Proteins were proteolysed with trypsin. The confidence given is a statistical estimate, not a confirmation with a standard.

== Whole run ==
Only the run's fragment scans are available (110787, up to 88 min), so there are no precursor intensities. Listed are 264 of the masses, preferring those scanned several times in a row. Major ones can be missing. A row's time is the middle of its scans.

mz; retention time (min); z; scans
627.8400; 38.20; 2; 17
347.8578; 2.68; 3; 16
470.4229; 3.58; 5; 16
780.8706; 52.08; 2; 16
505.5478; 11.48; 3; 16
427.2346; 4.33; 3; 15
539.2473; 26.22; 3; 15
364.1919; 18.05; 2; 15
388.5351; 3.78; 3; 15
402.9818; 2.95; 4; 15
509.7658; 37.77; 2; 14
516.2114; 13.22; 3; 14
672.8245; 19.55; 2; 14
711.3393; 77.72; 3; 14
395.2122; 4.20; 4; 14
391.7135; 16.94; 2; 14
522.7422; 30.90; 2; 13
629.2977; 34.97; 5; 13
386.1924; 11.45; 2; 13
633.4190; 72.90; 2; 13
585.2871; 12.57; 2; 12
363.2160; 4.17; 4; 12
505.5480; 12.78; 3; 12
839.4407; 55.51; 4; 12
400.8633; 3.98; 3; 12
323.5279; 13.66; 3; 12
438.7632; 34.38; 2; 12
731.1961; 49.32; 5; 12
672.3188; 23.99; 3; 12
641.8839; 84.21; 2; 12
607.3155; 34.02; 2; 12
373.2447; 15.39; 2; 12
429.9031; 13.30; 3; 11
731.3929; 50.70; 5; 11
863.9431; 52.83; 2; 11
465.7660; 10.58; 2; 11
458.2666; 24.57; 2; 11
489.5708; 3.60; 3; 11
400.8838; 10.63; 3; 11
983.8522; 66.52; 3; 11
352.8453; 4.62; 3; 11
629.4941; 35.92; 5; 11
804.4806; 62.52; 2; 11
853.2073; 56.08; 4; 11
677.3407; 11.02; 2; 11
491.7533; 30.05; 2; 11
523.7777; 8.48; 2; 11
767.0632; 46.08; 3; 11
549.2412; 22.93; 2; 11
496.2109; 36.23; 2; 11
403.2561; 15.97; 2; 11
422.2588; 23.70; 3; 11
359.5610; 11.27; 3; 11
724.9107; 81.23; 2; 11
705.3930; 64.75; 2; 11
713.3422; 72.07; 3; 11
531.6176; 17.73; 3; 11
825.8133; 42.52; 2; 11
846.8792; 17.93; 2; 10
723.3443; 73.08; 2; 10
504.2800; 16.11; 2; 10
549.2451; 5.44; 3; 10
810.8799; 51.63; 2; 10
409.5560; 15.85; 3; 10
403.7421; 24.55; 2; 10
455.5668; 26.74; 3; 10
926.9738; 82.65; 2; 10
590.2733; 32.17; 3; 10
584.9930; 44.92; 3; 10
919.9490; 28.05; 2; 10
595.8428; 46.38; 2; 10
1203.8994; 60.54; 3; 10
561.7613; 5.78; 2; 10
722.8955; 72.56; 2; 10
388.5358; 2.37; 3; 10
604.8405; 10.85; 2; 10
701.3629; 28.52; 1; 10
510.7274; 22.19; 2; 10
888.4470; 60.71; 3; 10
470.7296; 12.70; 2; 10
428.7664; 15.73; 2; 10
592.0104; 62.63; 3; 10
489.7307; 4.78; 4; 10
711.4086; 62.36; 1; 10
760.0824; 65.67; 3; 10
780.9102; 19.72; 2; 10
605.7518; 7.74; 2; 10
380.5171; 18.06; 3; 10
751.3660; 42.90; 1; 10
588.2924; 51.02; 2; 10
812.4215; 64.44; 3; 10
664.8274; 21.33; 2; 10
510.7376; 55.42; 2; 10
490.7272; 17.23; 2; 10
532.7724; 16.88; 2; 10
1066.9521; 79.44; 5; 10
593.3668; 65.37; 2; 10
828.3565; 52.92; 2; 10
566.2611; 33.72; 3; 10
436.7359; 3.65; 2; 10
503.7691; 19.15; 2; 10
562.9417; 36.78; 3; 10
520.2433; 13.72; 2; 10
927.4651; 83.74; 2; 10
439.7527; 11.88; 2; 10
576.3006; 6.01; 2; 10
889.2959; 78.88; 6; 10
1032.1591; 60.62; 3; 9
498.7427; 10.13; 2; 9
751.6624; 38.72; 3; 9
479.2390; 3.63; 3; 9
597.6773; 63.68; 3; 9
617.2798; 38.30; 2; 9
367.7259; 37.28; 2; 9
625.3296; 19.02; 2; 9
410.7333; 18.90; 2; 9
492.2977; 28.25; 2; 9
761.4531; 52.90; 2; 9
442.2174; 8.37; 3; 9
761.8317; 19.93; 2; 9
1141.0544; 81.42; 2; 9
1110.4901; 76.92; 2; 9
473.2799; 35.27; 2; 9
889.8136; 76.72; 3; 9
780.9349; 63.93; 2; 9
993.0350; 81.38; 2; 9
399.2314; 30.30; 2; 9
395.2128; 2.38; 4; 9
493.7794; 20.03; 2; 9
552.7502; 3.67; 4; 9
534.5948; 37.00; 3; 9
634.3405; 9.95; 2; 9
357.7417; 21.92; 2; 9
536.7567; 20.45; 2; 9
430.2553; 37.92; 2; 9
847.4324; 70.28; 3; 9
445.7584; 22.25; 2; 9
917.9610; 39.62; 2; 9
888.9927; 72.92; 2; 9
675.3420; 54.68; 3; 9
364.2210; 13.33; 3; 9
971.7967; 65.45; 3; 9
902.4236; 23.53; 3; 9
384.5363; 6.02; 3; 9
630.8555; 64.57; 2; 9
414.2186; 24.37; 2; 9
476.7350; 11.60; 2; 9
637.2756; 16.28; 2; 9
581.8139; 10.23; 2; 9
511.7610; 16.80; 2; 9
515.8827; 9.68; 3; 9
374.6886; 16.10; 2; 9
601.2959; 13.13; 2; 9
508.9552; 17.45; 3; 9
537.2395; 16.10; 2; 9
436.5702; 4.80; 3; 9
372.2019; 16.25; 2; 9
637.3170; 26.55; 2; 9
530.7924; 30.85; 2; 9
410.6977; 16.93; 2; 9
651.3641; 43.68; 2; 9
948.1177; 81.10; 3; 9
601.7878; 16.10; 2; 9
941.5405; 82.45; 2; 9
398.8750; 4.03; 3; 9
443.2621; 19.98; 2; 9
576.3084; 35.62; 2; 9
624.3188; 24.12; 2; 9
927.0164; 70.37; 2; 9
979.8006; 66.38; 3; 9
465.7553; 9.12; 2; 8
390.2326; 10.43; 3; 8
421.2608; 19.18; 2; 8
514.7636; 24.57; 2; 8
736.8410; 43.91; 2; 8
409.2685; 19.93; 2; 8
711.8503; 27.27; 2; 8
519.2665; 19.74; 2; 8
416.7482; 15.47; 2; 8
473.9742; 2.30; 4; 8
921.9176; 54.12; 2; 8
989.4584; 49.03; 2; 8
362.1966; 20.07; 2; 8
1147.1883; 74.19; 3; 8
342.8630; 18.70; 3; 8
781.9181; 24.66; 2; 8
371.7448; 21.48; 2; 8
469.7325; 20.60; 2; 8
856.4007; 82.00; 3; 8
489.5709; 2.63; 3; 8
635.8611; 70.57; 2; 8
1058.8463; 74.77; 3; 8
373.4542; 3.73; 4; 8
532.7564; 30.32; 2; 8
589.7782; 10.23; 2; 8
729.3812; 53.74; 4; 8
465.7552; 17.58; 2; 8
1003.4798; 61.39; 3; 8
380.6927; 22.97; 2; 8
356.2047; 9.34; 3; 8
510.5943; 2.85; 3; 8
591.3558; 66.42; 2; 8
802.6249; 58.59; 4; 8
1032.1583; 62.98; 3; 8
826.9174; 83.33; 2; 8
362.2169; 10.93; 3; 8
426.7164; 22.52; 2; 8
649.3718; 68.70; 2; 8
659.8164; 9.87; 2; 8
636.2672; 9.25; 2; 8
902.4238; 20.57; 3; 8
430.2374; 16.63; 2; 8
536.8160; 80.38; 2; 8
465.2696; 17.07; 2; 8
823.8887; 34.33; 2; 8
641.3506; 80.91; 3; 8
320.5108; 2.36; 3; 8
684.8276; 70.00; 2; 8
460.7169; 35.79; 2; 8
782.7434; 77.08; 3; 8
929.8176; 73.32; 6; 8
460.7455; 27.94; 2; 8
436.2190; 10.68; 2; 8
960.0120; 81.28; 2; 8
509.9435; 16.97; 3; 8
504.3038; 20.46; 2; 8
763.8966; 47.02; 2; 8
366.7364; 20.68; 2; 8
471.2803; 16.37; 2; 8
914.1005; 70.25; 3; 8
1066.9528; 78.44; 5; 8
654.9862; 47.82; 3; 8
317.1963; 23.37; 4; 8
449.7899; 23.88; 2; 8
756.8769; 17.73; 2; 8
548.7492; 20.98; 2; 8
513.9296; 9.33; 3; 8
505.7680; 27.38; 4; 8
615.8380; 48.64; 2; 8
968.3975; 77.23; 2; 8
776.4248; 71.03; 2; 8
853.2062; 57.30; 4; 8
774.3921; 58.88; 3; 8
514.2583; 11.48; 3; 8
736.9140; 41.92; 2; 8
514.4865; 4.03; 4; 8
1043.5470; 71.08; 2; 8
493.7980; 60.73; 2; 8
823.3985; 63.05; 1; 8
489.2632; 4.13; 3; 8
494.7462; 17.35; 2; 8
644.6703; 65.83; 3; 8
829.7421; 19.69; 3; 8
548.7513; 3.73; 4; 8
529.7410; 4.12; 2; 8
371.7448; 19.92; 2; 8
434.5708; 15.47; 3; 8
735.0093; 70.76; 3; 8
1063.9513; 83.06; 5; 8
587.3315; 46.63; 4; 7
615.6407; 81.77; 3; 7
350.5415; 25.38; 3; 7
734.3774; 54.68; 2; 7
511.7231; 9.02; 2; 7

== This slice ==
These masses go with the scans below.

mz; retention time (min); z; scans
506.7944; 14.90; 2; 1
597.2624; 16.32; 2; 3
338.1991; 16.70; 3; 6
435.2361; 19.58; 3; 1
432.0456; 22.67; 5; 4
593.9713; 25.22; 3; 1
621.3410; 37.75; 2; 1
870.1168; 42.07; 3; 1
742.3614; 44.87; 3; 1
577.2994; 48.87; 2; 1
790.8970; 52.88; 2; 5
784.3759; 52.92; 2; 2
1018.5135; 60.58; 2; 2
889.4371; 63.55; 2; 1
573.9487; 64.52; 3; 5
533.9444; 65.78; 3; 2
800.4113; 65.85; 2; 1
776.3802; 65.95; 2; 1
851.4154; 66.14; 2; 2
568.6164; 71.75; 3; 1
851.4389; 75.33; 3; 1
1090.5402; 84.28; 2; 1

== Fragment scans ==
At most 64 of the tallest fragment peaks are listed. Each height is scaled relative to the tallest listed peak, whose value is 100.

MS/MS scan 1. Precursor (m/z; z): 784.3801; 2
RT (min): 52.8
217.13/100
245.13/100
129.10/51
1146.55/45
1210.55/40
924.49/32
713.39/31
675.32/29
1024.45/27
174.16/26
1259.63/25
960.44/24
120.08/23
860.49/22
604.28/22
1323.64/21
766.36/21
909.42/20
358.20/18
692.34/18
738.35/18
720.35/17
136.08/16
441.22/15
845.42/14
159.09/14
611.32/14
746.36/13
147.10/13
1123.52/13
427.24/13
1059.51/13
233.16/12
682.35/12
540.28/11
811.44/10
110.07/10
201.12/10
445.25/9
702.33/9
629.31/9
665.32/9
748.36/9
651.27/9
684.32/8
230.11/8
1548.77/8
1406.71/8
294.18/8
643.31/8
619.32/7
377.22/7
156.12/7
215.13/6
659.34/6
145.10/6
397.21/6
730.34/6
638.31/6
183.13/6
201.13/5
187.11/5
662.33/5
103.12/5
Top candidate: PFISVDYAAYM[Oxidation]FK [almost certain]
Fragment matches: 217.13 a2; 245.13 b2; 1146.55 y10-CH4SO; 1210.55 y10; 675.32 y5; 1024.45 y8; 1259.63 y11-CH4SO; 960.44 y8-CH4SO; 120.08 imm. F; 604.28 y4; 1323.64 y11; 909.42 y7; 136.08 imm. Y; 441.22 y3; 845.42 y7-CH4SO; 611.32 y5-CH4SO; 746.36 y6; 1123.52 y9; 427.24 b4-H2O; 1059.51 y9-CH4SO; 540.28 y4-CH4SO; 201.12 internal IS; 445.25 b4; 1406.71 y12-CH4SO; 294.18 y2; 377.22 y3-CH4SO; 659.34 b6; 187.11 internal SV

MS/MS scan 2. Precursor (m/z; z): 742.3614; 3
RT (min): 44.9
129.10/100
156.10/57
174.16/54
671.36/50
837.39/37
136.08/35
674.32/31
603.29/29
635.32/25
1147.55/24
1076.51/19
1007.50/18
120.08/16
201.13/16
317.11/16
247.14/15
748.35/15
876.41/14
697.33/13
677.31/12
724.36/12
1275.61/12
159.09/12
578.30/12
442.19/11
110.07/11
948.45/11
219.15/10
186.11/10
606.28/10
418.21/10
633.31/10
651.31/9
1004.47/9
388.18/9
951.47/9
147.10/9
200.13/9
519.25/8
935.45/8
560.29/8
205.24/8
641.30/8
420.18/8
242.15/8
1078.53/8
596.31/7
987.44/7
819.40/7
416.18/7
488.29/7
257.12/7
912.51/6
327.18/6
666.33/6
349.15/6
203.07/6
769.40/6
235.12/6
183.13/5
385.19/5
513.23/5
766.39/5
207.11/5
Top candidate: VFLQM[Oxidation]PSEQAAGLYAGQYVH [almost certain]
Fragment matches: 837.39 y7; 136.08 imm. Y; 674.32 y6; 603.29 y5; 635.32 b5; 1147.55 b10; 1076.51 b9; 1007.50 y9; 120.08 imm. F; 247.14 b2; 1275.61 b12; 442.19 internal PSEQ; 110.07 imm. H; 948.45 b8; 219.15 a2; 418.21 y3; 1078.53 y10; 416.18 internal SEQA; 488.29 b4; 257.12 internal AGQ; 349.15 internal GQY; 513.23 internal PSEQA

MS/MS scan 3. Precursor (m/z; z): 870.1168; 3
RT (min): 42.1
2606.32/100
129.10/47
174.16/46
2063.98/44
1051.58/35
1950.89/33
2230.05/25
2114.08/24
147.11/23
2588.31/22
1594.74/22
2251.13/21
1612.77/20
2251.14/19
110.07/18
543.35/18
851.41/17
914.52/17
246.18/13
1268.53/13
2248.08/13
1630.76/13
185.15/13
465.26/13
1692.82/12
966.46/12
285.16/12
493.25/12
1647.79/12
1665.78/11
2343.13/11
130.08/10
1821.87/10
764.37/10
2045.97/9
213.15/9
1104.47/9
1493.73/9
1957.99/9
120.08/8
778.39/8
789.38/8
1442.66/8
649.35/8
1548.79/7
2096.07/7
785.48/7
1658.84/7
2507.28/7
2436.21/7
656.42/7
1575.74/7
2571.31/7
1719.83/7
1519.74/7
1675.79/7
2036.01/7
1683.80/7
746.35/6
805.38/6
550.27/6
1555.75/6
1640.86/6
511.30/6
Top candidate: VANAHGVDTTFTNNLHEELPSLVK with an M+2 precursor [almost certain]
Fragment matches: 2606.32 p; 129.10 y1-H2O; 2063.98 b19; 1051.58 y9; 1950.89 b18; 2230.05 b21-H2O; 2114.08 y19; 147.11 y1; 2251.14 y20; 110.07 imm. H; 543.35 y5; 914.52 y8; 246.18 y2; 2248.08 b21; 465.26 a5; 1692.82 b16; 966.46 b10; 285.16 b3; 493.25 b5; 2343.13 b22-H2O; 1821.87 b17; 764.37 b8; 2045.97 b19-H2O; 1957.99 y17; 120.08 imm. F; 778.39 b15^2; 1442.66 b14; 649.35 b7; 2096.07 y19-H2O; 785.48 y7; 2507.28 y23; 2436.21 y22; 1675.79 b16-NH3; 746.35 b8-H2O; 550.27 b6; 1555.75 b15; 1640.86 y14

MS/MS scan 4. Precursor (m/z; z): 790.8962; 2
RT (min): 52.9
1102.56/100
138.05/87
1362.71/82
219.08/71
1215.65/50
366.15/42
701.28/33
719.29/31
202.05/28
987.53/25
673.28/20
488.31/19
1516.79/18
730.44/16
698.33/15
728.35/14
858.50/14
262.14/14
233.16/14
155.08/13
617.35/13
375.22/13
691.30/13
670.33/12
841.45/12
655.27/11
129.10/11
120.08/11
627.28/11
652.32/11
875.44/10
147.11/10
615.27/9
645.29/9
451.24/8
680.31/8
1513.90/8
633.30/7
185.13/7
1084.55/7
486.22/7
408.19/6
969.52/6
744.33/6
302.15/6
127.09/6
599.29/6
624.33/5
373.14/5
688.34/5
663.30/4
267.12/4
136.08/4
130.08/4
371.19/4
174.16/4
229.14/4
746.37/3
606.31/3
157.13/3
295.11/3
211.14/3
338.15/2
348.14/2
Top candidate: AM[Oxidation]FIDEQLELLDK [almost certain]
Fragment matches: 1102.56 y9; 1362.71 y11; 219.08 b2; 1215.65 y10; 366.15 b3; 987.53 y8; 488.31 y4; 730.44 y6; 858.50 y7; 262.14 y2; 155.08 b2-CH4SO; 617.35 y5; 375.22 y3; 120.08 imm. F; 1084.55 y9-H2O; 486.22 internal IDEQ; 408.19 internal M[Oxidation]FI; 969.52 y8-H2O; 302.15 b3-CH4SO; 267.12 internal M[Oxidation]F-CO; 371.19 internal EQL; 746.37 y12-H2O^2; 295.11 internal M[Oxidation]F; 338.15 a3; 348.14 b3-H2O

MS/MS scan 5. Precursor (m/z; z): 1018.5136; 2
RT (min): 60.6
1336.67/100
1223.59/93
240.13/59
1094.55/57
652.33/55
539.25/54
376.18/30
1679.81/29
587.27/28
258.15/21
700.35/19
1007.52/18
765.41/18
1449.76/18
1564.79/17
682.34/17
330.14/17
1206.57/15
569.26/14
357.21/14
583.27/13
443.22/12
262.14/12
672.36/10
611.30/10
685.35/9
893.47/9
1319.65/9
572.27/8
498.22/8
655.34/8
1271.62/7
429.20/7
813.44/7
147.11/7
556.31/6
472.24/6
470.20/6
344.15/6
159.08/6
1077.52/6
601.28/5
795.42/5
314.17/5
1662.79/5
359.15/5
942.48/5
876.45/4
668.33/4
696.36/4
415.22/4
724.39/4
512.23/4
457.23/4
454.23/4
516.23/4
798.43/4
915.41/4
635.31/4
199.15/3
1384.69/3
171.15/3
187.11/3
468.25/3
Top candidate: ASVVDDIIESNQILYNDK [almost certain]
Fragment matches: 1336.67 y11; 1223.59 y10; 240.13 b3-H2O; 1094.55 y9; 652.33 y5; 539.25 y4; 376.18 y3; 1679.81 y14; 587.27 b6; 258.15 b3; 700.35 b7; 1007.52 y8; 765.41 y6; 1449.76 y12; 1564.79 y13; 682.34 b7-H2O; 330.14 internal SNQ; 1206.57 y10-NH3; 569.26 b6-H2O; 357.21 b4; 262.14 y2; 672.36 a7; 893.47 y7; 1319.65 y11-NH3; 1271.62 b12; 429.20 internal VVDD; 813.44 b8; 147.11 y1; 472.24 b5; 344.15 internal DDI; 1077.52 y9-NH3; 795.42 b8-H2O; 314.17 internal VVD; 1662.79 y14-NH3; 942.48 b9; 876.45 y7-NH3; 457.23 internal DDII; 454.23 b5-H2O; 635.31 y5-NH3; 1384.69 b13; 187.11 internal SV

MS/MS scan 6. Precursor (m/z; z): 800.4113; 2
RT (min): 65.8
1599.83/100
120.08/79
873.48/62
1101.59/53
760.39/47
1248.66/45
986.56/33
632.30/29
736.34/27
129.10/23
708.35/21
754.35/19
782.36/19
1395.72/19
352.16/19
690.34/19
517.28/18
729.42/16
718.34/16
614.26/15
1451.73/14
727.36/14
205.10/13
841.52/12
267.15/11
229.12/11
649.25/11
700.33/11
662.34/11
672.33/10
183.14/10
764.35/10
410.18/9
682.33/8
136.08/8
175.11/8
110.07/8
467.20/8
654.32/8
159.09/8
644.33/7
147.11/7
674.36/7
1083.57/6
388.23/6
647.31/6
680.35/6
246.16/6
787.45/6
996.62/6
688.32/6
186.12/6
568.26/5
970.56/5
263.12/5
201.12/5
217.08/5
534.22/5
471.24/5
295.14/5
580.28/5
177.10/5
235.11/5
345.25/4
Top candidate: FGFFDILKDENVR [almost certain]
Fragment matches: 1599.83 p; 120.08 imm. F; 873.48 y7; 1101.59 y9; 760.39 y6; 1248.66 y10; 986.56 y8; 632.30 y5; 1395.72 y11; 352.16 b3; 517.28 y4; 614.26 b5; 205.10 b2; 267.15 internal FF-CO; 467.20 internal GFFD; 1083.57 b9; 388.23 y3; 295.14 internal FF; 177.10 a2

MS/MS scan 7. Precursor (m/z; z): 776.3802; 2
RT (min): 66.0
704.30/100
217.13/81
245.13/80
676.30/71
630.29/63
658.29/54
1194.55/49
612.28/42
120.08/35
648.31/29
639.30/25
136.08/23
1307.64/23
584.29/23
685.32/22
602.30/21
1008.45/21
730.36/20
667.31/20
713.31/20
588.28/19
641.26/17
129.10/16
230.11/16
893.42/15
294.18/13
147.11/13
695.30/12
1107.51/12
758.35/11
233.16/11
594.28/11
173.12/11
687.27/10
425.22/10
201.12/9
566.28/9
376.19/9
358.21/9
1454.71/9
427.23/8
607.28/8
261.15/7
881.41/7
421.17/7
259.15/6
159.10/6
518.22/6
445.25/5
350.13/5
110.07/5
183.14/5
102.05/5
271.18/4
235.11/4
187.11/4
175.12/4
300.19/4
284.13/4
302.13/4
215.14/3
Relative to scan 1, this peptide measures about 16.00 Da lighter. Shared peaks include scan 1's b2, b4 and y2. Shifted by that mass: scan 1's y3 to 425.22, y4 to 588.28, y6 to 730.36, y7 to 893.42, y8 to 1008.45.
Top candidate: PFISVDYAAYMFK [almost certain]
Fragment matches: 217.13 a2; 245.13 b2; 1194.55 y10; 120.08 imm. F; 136.08 imm. Y; 1307.64 y11; 1008.45 y8; 730.36 y6; 588.28 y4; 129.10 y1-H2O; 893.42 y7; 294.18 y2; 147.11 y1; 1107.51 y9; 425.22 y3; 358.21 b3; 1454.71 y12; 427.23 b4-H2O; 421.17 internal DYAA; 445.25 b4; 350.13 internal DYA; 300.19 internal ISV; 284.13 internal SVD-H2O; 302.13 internal SVD

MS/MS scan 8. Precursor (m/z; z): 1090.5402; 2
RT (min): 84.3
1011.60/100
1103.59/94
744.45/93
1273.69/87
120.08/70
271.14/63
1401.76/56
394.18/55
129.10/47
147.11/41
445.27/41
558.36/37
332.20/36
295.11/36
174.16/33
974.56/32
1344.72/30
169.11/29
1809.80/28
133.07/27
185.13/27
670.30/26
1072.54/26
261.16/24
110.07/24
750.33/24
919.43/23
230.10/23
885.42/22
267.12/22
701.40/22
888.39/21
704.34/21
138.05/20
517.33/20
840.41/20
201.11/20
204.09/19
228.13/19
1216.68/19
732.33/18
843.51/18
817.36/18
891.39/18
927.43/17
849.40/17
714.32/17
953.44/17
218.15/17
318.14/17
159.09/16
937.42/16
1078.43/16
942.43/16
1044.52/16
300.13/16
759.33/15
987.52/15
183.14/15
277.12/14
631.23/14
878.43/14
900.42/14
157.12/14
Top candidate: unidentified

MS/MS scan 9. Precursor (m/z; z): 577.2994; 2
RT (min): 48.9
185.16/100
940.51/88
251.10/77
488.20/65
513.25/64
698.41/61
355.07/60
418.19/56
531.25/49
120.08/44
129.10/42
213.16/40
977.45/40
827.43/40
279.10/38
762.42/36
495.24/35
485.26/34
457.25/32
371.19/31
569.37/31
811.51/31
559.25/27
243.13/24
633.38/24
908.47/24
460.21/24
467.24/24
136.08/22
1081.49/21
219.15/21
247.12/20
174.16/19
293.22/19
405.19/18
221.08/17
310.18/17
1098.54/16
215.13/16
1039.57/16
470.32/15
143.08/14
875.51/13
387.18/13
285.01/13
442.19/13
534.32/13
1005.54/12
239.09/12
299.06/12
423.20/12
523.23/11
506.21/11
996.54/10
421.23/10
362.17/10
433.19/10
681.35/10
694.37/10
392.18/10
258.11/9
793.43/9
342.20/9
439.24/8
Top candidate: DYLEVLVM[Oxidation]R [highly likely]
Fragment matches: 251.10 a2; 279.10 b2; 762.42 y6; 811.51 y7-CH4SO; 633.38 y5; 136.08 imm. Y; 875.51 y7; 421.23 y3; 392.18 b3

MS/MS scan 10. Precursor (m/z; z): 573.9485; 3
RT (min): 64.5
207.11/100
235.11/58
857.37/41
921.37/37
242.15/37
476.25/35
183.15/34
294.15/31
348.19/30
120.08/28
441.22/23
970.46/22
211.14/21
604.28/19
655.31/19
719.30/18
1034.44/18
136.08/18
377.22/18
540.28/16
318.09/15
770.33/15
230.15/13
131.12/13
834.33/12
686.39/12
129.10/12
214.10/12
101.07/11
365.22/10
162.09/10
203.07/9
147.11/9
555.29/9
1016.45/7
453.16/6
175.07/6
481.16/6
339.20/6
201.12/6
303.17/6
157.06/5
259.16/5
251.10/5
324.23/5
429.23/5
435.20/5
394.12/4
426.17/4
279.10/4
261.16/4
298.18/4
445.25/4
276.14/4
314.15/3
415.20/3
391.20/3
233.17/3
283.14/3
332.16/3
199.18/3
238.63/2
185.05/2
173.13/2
Top candidate: SFLQPLLSDDYFM[Oxidation]K [almost certain]
Fragment matches: 207.11 a2; 235.11 b2; 857.37 y7-CH4SO; 921.37 y7; 242.15 internal LQ; 476.25 b4; 183.15 internal PL-CO; 294.15 y2; 348.19 b3; 120.08 imm. F; 441.22 y3; 970.46 y8-CH4SO; 211.14 internal PL; 604.28 y4; 655.31 y5-CH4SO; 719.30 y5; 1034.44 y8; 136.08 imm. Y; 377.22 y3-CH4SO; 540.28 y4-CH4SO; 318.09 internal SDD; 770.33 y6-CH4SO; 230.15 y2-CH4SO; 834.33 y6; 686.39 b6; 129.10 y1-H2O; 101.07 imm. Q; 203.07 internal SD; 147.11 y1; 555.29 b5-H2O; 1016.45 y8-H2O; 175.07 internal SD-CO; 481.16 internal SDDY; 339.20 internal LQP; 201.12 internal LS; 251.10 internal DY-CO; 324.23 internal PLL; 394.12 internal DDY; 426.17 internal DYF; 279.10 internal DY; 261.16 internal FL; 276.14 y2-H2O; 233.17 internal FL-CO; 173.13 internal LS-CO

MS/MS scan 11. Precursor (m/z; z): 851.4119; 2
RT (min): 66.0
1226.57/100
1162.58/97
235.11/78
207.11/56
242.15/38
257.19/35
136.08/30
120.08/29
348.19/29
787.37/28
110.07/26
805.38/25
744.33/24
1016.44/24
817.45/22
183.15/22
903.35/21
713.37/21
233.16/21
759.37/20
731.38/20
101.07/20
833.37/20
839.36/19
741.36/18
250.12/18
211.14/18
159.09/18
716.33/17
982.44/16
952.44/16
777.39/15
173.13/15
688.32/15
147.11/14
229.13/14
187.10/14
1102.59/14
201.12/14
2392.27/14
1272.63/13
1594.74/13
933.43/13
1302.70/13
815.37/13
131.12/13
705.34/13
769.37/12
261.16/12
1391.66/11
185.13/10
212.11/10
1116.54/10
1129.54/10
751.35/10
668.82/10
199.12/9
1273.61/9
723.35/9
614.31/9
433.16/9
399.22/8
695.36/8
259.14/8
Top candidate: SFLQPLLSD[Dehydrated]DYFM[Oxidation]K [less likely]; or SFLQPLLSDD[Dehydrated]YFM[Oxidation]K [less likely]; or SFLQPLLS[Dehydrated]DDYFM[Oxidation]K [less likely]
The fragments leave the site open.
Fragment matches, taking the likeliest candidate: 1226.57 y10; 1162.58 y10-CH4SO; 235.11 b2; 207.11 a2; 136.08 imm. Y; 120.08 imm. F; 348.19 b3; 1016.44 y8; 903.35 y7; 101.07 imm. Q; 839.36 y7-CH4SO; 952.44 y8-CH4SO; 147.11 y1; 1391.66 b12-NH3; 1129.54 y9; 668.82 y11-H2O^2

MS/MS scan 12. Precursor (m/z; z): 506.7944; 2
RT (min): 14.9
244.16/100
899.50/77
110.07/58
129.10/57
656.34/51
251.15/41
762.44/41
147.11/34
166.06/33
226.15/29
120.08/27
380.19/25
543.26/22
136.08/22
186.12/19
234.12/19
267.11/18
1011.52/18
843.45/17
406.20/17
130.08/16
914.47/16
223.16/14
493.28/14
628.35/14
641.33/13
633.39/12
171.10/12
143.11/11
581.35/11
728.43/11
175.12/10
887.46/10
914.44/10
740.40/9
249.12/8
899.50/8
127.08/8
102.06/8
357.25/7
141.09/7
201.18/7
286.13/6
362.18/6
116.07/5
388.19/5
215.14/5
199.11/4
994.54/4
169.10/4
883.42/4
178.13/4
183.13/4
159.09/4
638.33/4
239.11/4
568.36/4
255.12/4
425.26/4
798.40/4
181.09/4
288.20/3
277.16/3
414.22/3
Top candidate: IHELYLPK [almost certain]
Fragment matches: 244.16 y2; 110.07 imm. H; 129.10 y1-H2O; 656.34 b5; 251.15 b2; 762.44 y6; 147.11 y1; 380.19 b3; 543.26 internal HELY; 136.08 imm. Y; 267.11 internal HE; 406.20 internal ELY; 223.16 a2; 493.28 b4; 633.39 y5; 899.50 y7; 102.06 imm. E; 357.25 y3; 362.18 b3-H2O; 388.19 internal ELY-H2O; 638.33 b5-H2O; 239.11 internal HE-CO; 277.16 internal LY

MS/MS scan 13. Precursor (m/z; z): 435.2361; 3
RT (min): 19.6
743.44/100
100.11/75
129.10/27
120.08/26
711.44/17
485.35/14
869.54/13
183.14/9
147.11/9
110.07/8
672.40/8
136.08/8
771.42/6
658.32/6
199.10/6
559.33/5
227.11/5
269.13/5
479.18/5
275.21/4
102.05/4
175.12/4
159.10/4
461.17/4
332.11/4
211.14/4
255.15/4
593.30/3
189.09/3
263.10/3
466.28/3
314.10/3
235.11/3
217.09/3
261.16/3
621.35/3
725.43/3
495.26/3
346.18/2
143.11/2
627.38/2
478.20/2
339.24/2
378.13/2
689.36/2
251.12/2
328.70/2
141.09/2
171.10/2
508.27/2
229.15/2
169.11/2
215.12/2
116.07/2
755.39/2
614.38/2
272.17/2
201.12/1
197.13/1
Top candidate: FDDTIPEPIKK with an M+1 precursor [highly likely]
Fragment matches: 129.10 y1-H2O; 120.08 imm. F; 711.44 y6; 485.35 y4; 479.18 b4; 275.21 y2; 461.17 b4-H2O; 263.10 b2; 235.11 a2; 378.13 b3; 614.38 y5

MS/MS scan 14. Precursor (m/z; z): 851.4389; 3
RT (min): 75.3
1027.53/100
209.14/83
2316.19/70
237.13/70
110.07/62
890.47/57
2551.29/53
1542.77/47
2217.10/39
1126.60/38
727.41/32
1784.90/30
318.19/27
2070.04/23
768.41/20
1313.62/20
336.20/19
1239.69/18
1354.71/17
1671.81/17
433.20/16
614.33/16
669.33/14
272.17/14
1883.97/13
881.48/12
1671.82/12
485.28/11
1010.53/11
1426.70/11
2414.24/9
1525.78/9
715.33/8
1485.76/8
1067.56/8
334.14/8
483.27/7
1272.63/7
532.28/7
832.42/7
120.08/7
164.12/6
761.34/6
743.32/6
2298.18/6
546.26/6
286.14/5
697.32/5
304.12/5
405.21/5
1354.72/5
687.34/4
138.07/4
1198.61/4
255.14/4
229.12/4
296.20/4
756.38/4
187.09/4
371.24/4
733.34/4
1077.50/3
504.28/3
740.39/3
Top candidate: HVVFGEVLEGMDIVHYIENVPR [almost certain]
Fragment matches: 1027.53 y8; 209.14 a2; 2316.19 y20; 237.13 b2; 110.07 imm. H; 890.47 y7; 1542.77 y13; 2217.10 y19; 1126.60 y9; 727.41 y6; 1784.90 y15; 318.19 b3-H2O; 2070.04 y18; 768.41 b7; 1313.62 b12; 336.20 b3; 1239.69 y10; 1354.71 y11; 1671.81 y14; 614.33 y5; 669.33 b6; 272.17 y2; 1883.97 y16; 881.48 b8; 485.28 y4; 1010.53 b9; 1426.70 b13; 1525.78 b14; 1485.76 y12; 1067.56 b10; 334.14 internal FGE; 483.27 b4; 120.08 imm. F; 2298.18 y20-H2O; 286.14 internal GEV; 1198.61 b11; 255.14 y2-NH3; 371.24 y3

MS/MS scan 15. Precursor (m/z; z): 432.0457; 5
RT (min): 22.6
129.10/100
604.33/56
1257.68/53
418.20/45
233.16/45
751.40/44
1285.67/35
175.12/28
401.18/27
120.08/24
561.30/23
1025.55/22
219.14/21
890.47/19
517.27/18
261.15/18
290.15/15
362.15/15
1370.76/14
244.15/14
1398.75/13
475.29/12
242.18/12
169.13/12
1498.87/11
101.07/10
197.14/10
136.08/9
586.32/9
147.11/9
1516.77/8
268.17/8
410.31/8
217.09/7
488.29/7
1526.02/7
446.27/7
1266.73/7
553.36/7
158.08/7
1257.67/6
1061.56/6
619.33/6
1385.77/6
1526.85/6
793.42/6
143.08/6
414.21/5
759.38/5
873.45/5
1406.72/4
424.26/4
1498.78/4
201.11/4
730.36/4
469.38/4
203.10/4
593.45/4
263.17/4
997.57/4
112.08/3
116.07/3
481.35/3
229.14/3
Top candidate: IKPVALQIEHHPYLVQDR [highly likely]
Fragment matches: 418.20 y3; 175.12 y1; 401.18 y3-NH3; 890.47 y7; 517.27 y4; 290.15 y2; 101.07 imm. Q; 136.08 imm. Y; 1516.77 y12-H2O; 268.17 internal PVA; 1266.73 b11; 1526.85 b13; 793.42 y6; 759.38 y12-NH3^2; 873.45 y7-NH3; 1406.72 y11

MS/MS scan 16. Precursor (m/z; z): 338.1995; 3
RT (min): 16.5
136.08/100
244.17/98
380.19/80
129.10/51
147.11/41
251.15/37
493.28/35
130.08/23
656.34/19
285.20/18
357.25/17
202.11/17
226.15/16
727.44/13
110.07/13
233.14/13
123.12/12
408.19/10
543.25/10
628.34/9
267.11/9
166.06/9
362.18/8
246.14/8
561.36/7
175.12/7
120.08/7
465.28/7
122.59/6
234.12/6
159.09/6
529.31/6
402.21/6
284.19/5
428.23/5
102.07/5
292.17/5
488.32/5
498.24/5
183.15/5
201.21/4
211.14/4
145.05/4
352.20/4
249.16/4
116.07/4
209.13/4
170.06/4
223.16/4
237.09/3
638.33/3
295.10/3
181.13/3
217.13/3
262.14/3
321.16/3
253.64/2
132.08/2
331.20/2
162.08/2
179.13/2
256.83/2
Same neutral mass as scan 12, in a different charge state, but 2 min later. The peaks in common include that scan's b2, b3, b4, b5, y1, y2 and y3.
Top candidate: IHELYLPK [almost certain]
Fragment matches: 136.08 imm. Y; 244.17 y2; 380.19 b3; 147.11 y1; 251.15 b2; 493.28 b4; 130.08 y1-NH3; 656.34 b5; 357.25 y3; 226.15 y2-H2O; 110.07 imm. H; 233.14 b2-H2O; 543.25 internal HELY; 628.34 a5; 267.11 internal HE; 362.18 b3-H2O; 465.28 a4; 122.59 y2^2; 183.15 internal LP-CO; 211.14 internal LP; 352.20 a3; 223.16 a2; 638.33 b5-H2O; 179.13 y3^2

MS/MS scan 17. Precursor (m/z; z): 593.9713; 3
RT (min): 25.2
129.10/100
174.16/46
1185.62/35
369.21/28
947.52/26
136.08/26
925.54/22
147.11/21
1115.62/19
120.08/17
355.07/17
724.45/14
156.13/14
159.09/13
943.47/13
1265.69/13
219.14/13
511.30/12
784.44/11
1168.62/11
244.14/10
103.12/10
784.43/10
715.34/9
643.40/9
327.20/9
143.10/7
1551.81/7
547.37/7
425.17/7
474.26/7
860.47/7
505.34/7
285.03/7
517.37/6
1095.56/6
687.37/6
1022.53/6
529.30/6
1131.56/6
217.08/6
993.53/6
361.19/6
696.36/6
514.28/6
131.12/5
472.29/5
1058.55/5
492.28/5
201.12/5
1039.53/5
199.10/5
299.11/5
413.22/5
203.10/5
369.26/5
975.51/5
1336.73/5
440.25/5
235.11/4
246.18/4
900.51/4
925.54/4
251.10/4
Top candidate: EPTDAPGWPVKEPEVK with an M+1 precursor [highly likely]
Fragment matches: 129.10 y1-H2O; 159.09 imm. W; 1265.69 y11; 1168.62 y10; 425.17 b4-H2O; 472.29 y4; 1336.73 y12; 246.18 y2; 925.54 y8

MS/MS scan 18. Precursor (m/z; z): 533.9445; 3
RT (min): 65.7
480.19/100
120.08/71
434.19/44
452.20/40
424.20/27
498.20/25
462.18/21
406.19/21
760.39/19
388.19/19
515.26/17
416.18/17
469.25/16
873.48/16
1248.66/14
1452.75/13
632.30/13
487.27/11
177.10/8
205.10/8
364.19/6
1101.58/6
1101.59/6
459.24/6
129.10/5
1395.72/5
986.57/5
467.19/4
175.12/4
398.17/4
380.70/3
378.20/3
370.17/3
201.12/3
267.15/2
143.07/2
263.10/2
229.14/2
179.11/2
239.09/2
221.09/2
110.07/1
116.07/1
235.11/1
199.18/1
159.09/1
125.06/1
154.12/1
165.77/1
Same neutral mass as scan 6, at another charge and at about the same time. Shared peaks include that scan's b2, y5, y6, y7, y8, y9, y10 and y11.
Top candidate: FGFFDILKDENVR [almost certain]
Fragment matches: 120.08 imm. F; 760.39 y6; 873.48 y7; 1248.66 y10; 1452.75 y12; 632.30 y5; 177.10 a2; 205.10 b2; 1101.59 y9; 1395.72 y11; 986.57 y8; 467.19 internal GFFD; 175.12 y1; 380.70 y6^2

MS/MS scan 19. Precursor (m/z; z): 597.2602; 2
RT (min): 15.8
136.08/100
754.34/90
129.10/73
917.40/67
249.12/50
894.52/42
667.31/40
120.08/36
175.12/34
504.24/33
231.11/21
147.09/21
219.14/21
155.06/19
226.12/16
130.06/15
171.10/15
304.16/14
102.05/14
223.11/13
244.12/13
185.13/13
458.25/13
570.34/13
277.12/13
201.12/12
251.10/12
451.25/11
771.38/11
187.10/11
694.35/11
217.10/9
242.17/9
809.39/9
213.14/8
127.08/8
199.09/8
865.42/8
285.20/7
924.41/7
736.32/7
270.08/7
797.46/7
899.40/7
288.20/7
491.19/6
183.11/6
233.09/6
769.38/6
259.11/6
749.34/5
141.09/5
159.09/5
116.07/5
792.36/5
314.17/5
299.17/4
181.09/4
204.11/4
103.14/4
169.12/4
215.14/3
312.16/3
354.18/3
Top candidate: EFYSYAEER [almost certain]
Fragment matches: 136.08 imm. Y; 754.34 y6; 917.40 y7; 249.12 a2; 667.31 y5; 120.08 imm. F; 175.12 y1; 504.24 y4; 304.16 y2; 102.05 a1; 277.12 b2; 736.32 y6-H2O; 259.11 b2-H2O

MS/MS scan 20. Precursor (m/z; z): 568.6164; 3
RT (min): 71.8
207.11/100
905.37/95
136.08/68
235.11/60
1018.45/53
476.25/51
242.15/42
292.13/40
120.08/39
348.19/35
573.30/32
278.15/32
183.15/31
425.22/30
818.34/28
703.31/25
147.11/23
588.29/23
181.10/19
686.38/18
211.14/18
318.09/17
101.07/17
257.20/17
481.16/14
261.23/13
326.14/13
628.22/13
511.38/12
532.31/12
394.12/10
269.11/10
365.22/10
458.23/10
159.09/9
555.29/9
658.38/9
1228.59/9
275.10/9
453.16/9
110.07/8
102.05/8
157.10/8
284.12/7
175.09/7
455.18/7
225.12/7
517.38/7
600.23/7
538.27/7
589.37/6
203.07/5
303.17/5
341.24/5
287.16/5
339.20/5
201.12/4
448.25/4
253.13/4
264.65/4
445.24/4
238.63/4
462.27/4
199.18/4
Relative to scan 10, this peptide measures about 16.00 Da lighter. The peaks in common include scan 10's b2, b3, b4, b6 and y1. Shifted by that mass: scan 10's y3 to 425.22, y4 to 588.29, y5 to 703.31, y6 to 818.34, y7 to 905.37.
Top candidate: SFLQPLLSDDYFMK [almost certain]
Fragment matches: 207.11 a2; 905.37 y7; 136.08 imm. Y; 235.11 b2; 1018.45 y8; 476.25 b4; 242.15 internal LQ; 120.08 imm. F; 348.19 b3; 573.30 b5; 183.15 internal PL-CO; 425.22 y3; 818.34 y6; 703.31 y5; 147.11 y1; 588.29 y4; 686.38 b6; 211.14 internal PL; 318.09 internal SDD; 101.07 imm. Q; 481.16 internal SDDY; 394.12 internal DDY; 555.29 b5-H2O; 1228.59 y10; 203.07 internal SD; 339.20 internal LQP; 201.12 internal LS

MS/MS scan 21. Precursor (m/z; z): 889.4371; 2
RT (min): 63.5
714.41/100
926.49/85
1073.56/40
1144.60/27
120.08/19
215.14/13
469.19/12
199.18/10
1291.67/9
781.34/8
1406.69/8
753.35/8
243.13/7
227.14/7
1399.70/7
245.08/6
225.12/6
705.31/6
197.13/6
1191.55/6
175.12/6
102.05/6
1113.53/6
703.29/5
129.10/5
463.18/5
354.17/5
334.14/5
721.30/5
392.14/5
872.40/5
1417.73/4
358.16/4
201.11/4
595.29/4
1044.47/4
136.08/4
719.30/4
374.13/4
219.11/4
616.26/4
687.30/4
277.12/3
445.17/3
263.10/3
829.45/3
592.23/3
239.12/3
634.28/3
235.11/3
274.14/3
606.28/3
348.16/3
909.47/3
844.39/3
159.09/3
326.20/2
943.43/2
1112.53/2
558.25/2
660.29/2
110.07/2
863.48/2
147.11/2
Top candidate: ELEDFAFPDPETIVR [almost certain]
Fragment matches: 714.41 y6; 926.49 y8; 1073.56 y9; 1144.60 y10; 120.08 imm. F; 215.14 a2; 469.19 b4-H2O; 1291.67 y11; 1406.69 y12; 243.13 b2; 245.08 internal ED; 225.12 b2-H2O; 705.31 b6; 175.12 y1; 102.05 a1; 463.18 internal EDFA; 354.17 b3-H2O; 334.14 internal DFA; 392.14 internal EDF; 358.16 internal LED; 374.13 internal EDF-H2O; 219.11 internal FA; 616.26 b5-H2O; 687.30 b6-H2O; 263.10 internal DF; 829.45 y7; 634.28 b5; 235.11 internal DF-CO; 606.28 a5; 909.47 y8-NH3

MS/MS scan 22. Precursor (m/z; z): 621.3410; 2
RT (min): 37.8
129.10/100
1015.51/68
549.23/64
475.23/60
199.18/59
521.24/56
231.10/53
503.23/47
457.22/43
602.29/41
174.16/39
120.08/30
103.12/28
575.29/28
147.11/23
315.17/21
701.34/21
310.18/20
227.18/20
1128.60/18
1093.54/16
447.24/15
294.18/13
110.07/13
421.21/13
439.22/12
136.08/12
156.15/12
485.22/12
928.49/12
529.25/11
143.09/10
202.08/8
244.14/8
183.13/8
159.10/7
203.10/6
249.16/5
Top candidate: ILSNLVYEYK [almost certain]
Fragment matches: 129.10 y1-H2O; 1015.51 y8; 199.18 a2; 602.29 y4; 147.11 y1; 315.17 internal LSN; 701.34 y5; 310.18 y2; 227.18 b2; 1128.60 y9; 421.21 y3-H2O; 439.22 y3; 136.08 imm. Y; 928.49 y7

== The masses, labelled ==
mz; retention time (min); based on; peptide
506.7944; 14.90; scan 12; IHELYLPK
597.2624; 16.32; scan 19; EFYSYAEER
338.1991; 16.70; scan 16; IHELYLPK
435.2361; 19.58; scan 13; FDDTIPEPIKK with an M+1 precursor
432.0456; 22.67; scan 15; IKPVALQIEHHPYLVQDR
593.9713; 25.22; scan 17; EPTDAPGWPVKEPEVK with an M+1 precursor
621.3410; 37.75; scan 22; ILSNLVYEYK
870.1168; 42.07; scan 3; VANAHGVDTTFTNNLHEELPSLVK with an M+2 precursor
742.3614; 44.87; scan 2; VFLQM[Oxidation]PSEQAAGLYAGQYVH
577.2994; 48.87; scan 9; DYLEVLVM[Oxidation]R
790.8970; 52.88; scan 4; AM[Oxidation]FIDEQLELLDK
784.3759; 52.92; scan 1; PFISVDYAAYM[Oxidation]FK
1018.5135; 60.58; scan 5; ASVVDDIIESNQILYNDK
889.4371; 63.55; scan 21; ELEDFAFPDPETIVR
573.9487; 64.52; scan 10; SFLQPLLSDDYFM[Oxidation]K
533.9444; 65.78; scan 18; FGFFDILKDENVR
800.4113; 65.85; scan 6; FGFFDILKDENVR
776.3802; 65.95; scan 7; PFISVDYAAYMFK
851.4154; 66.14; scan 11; SFLQPLLSD[Dehydrated]DYFM[Oxidation]K (site uncertain)
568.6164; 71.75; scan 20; SFLQPLLSDDYFMK
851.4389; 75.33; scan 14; HVVFGEVLEGMDIVHYIENVPR
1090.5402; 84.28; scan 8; unknown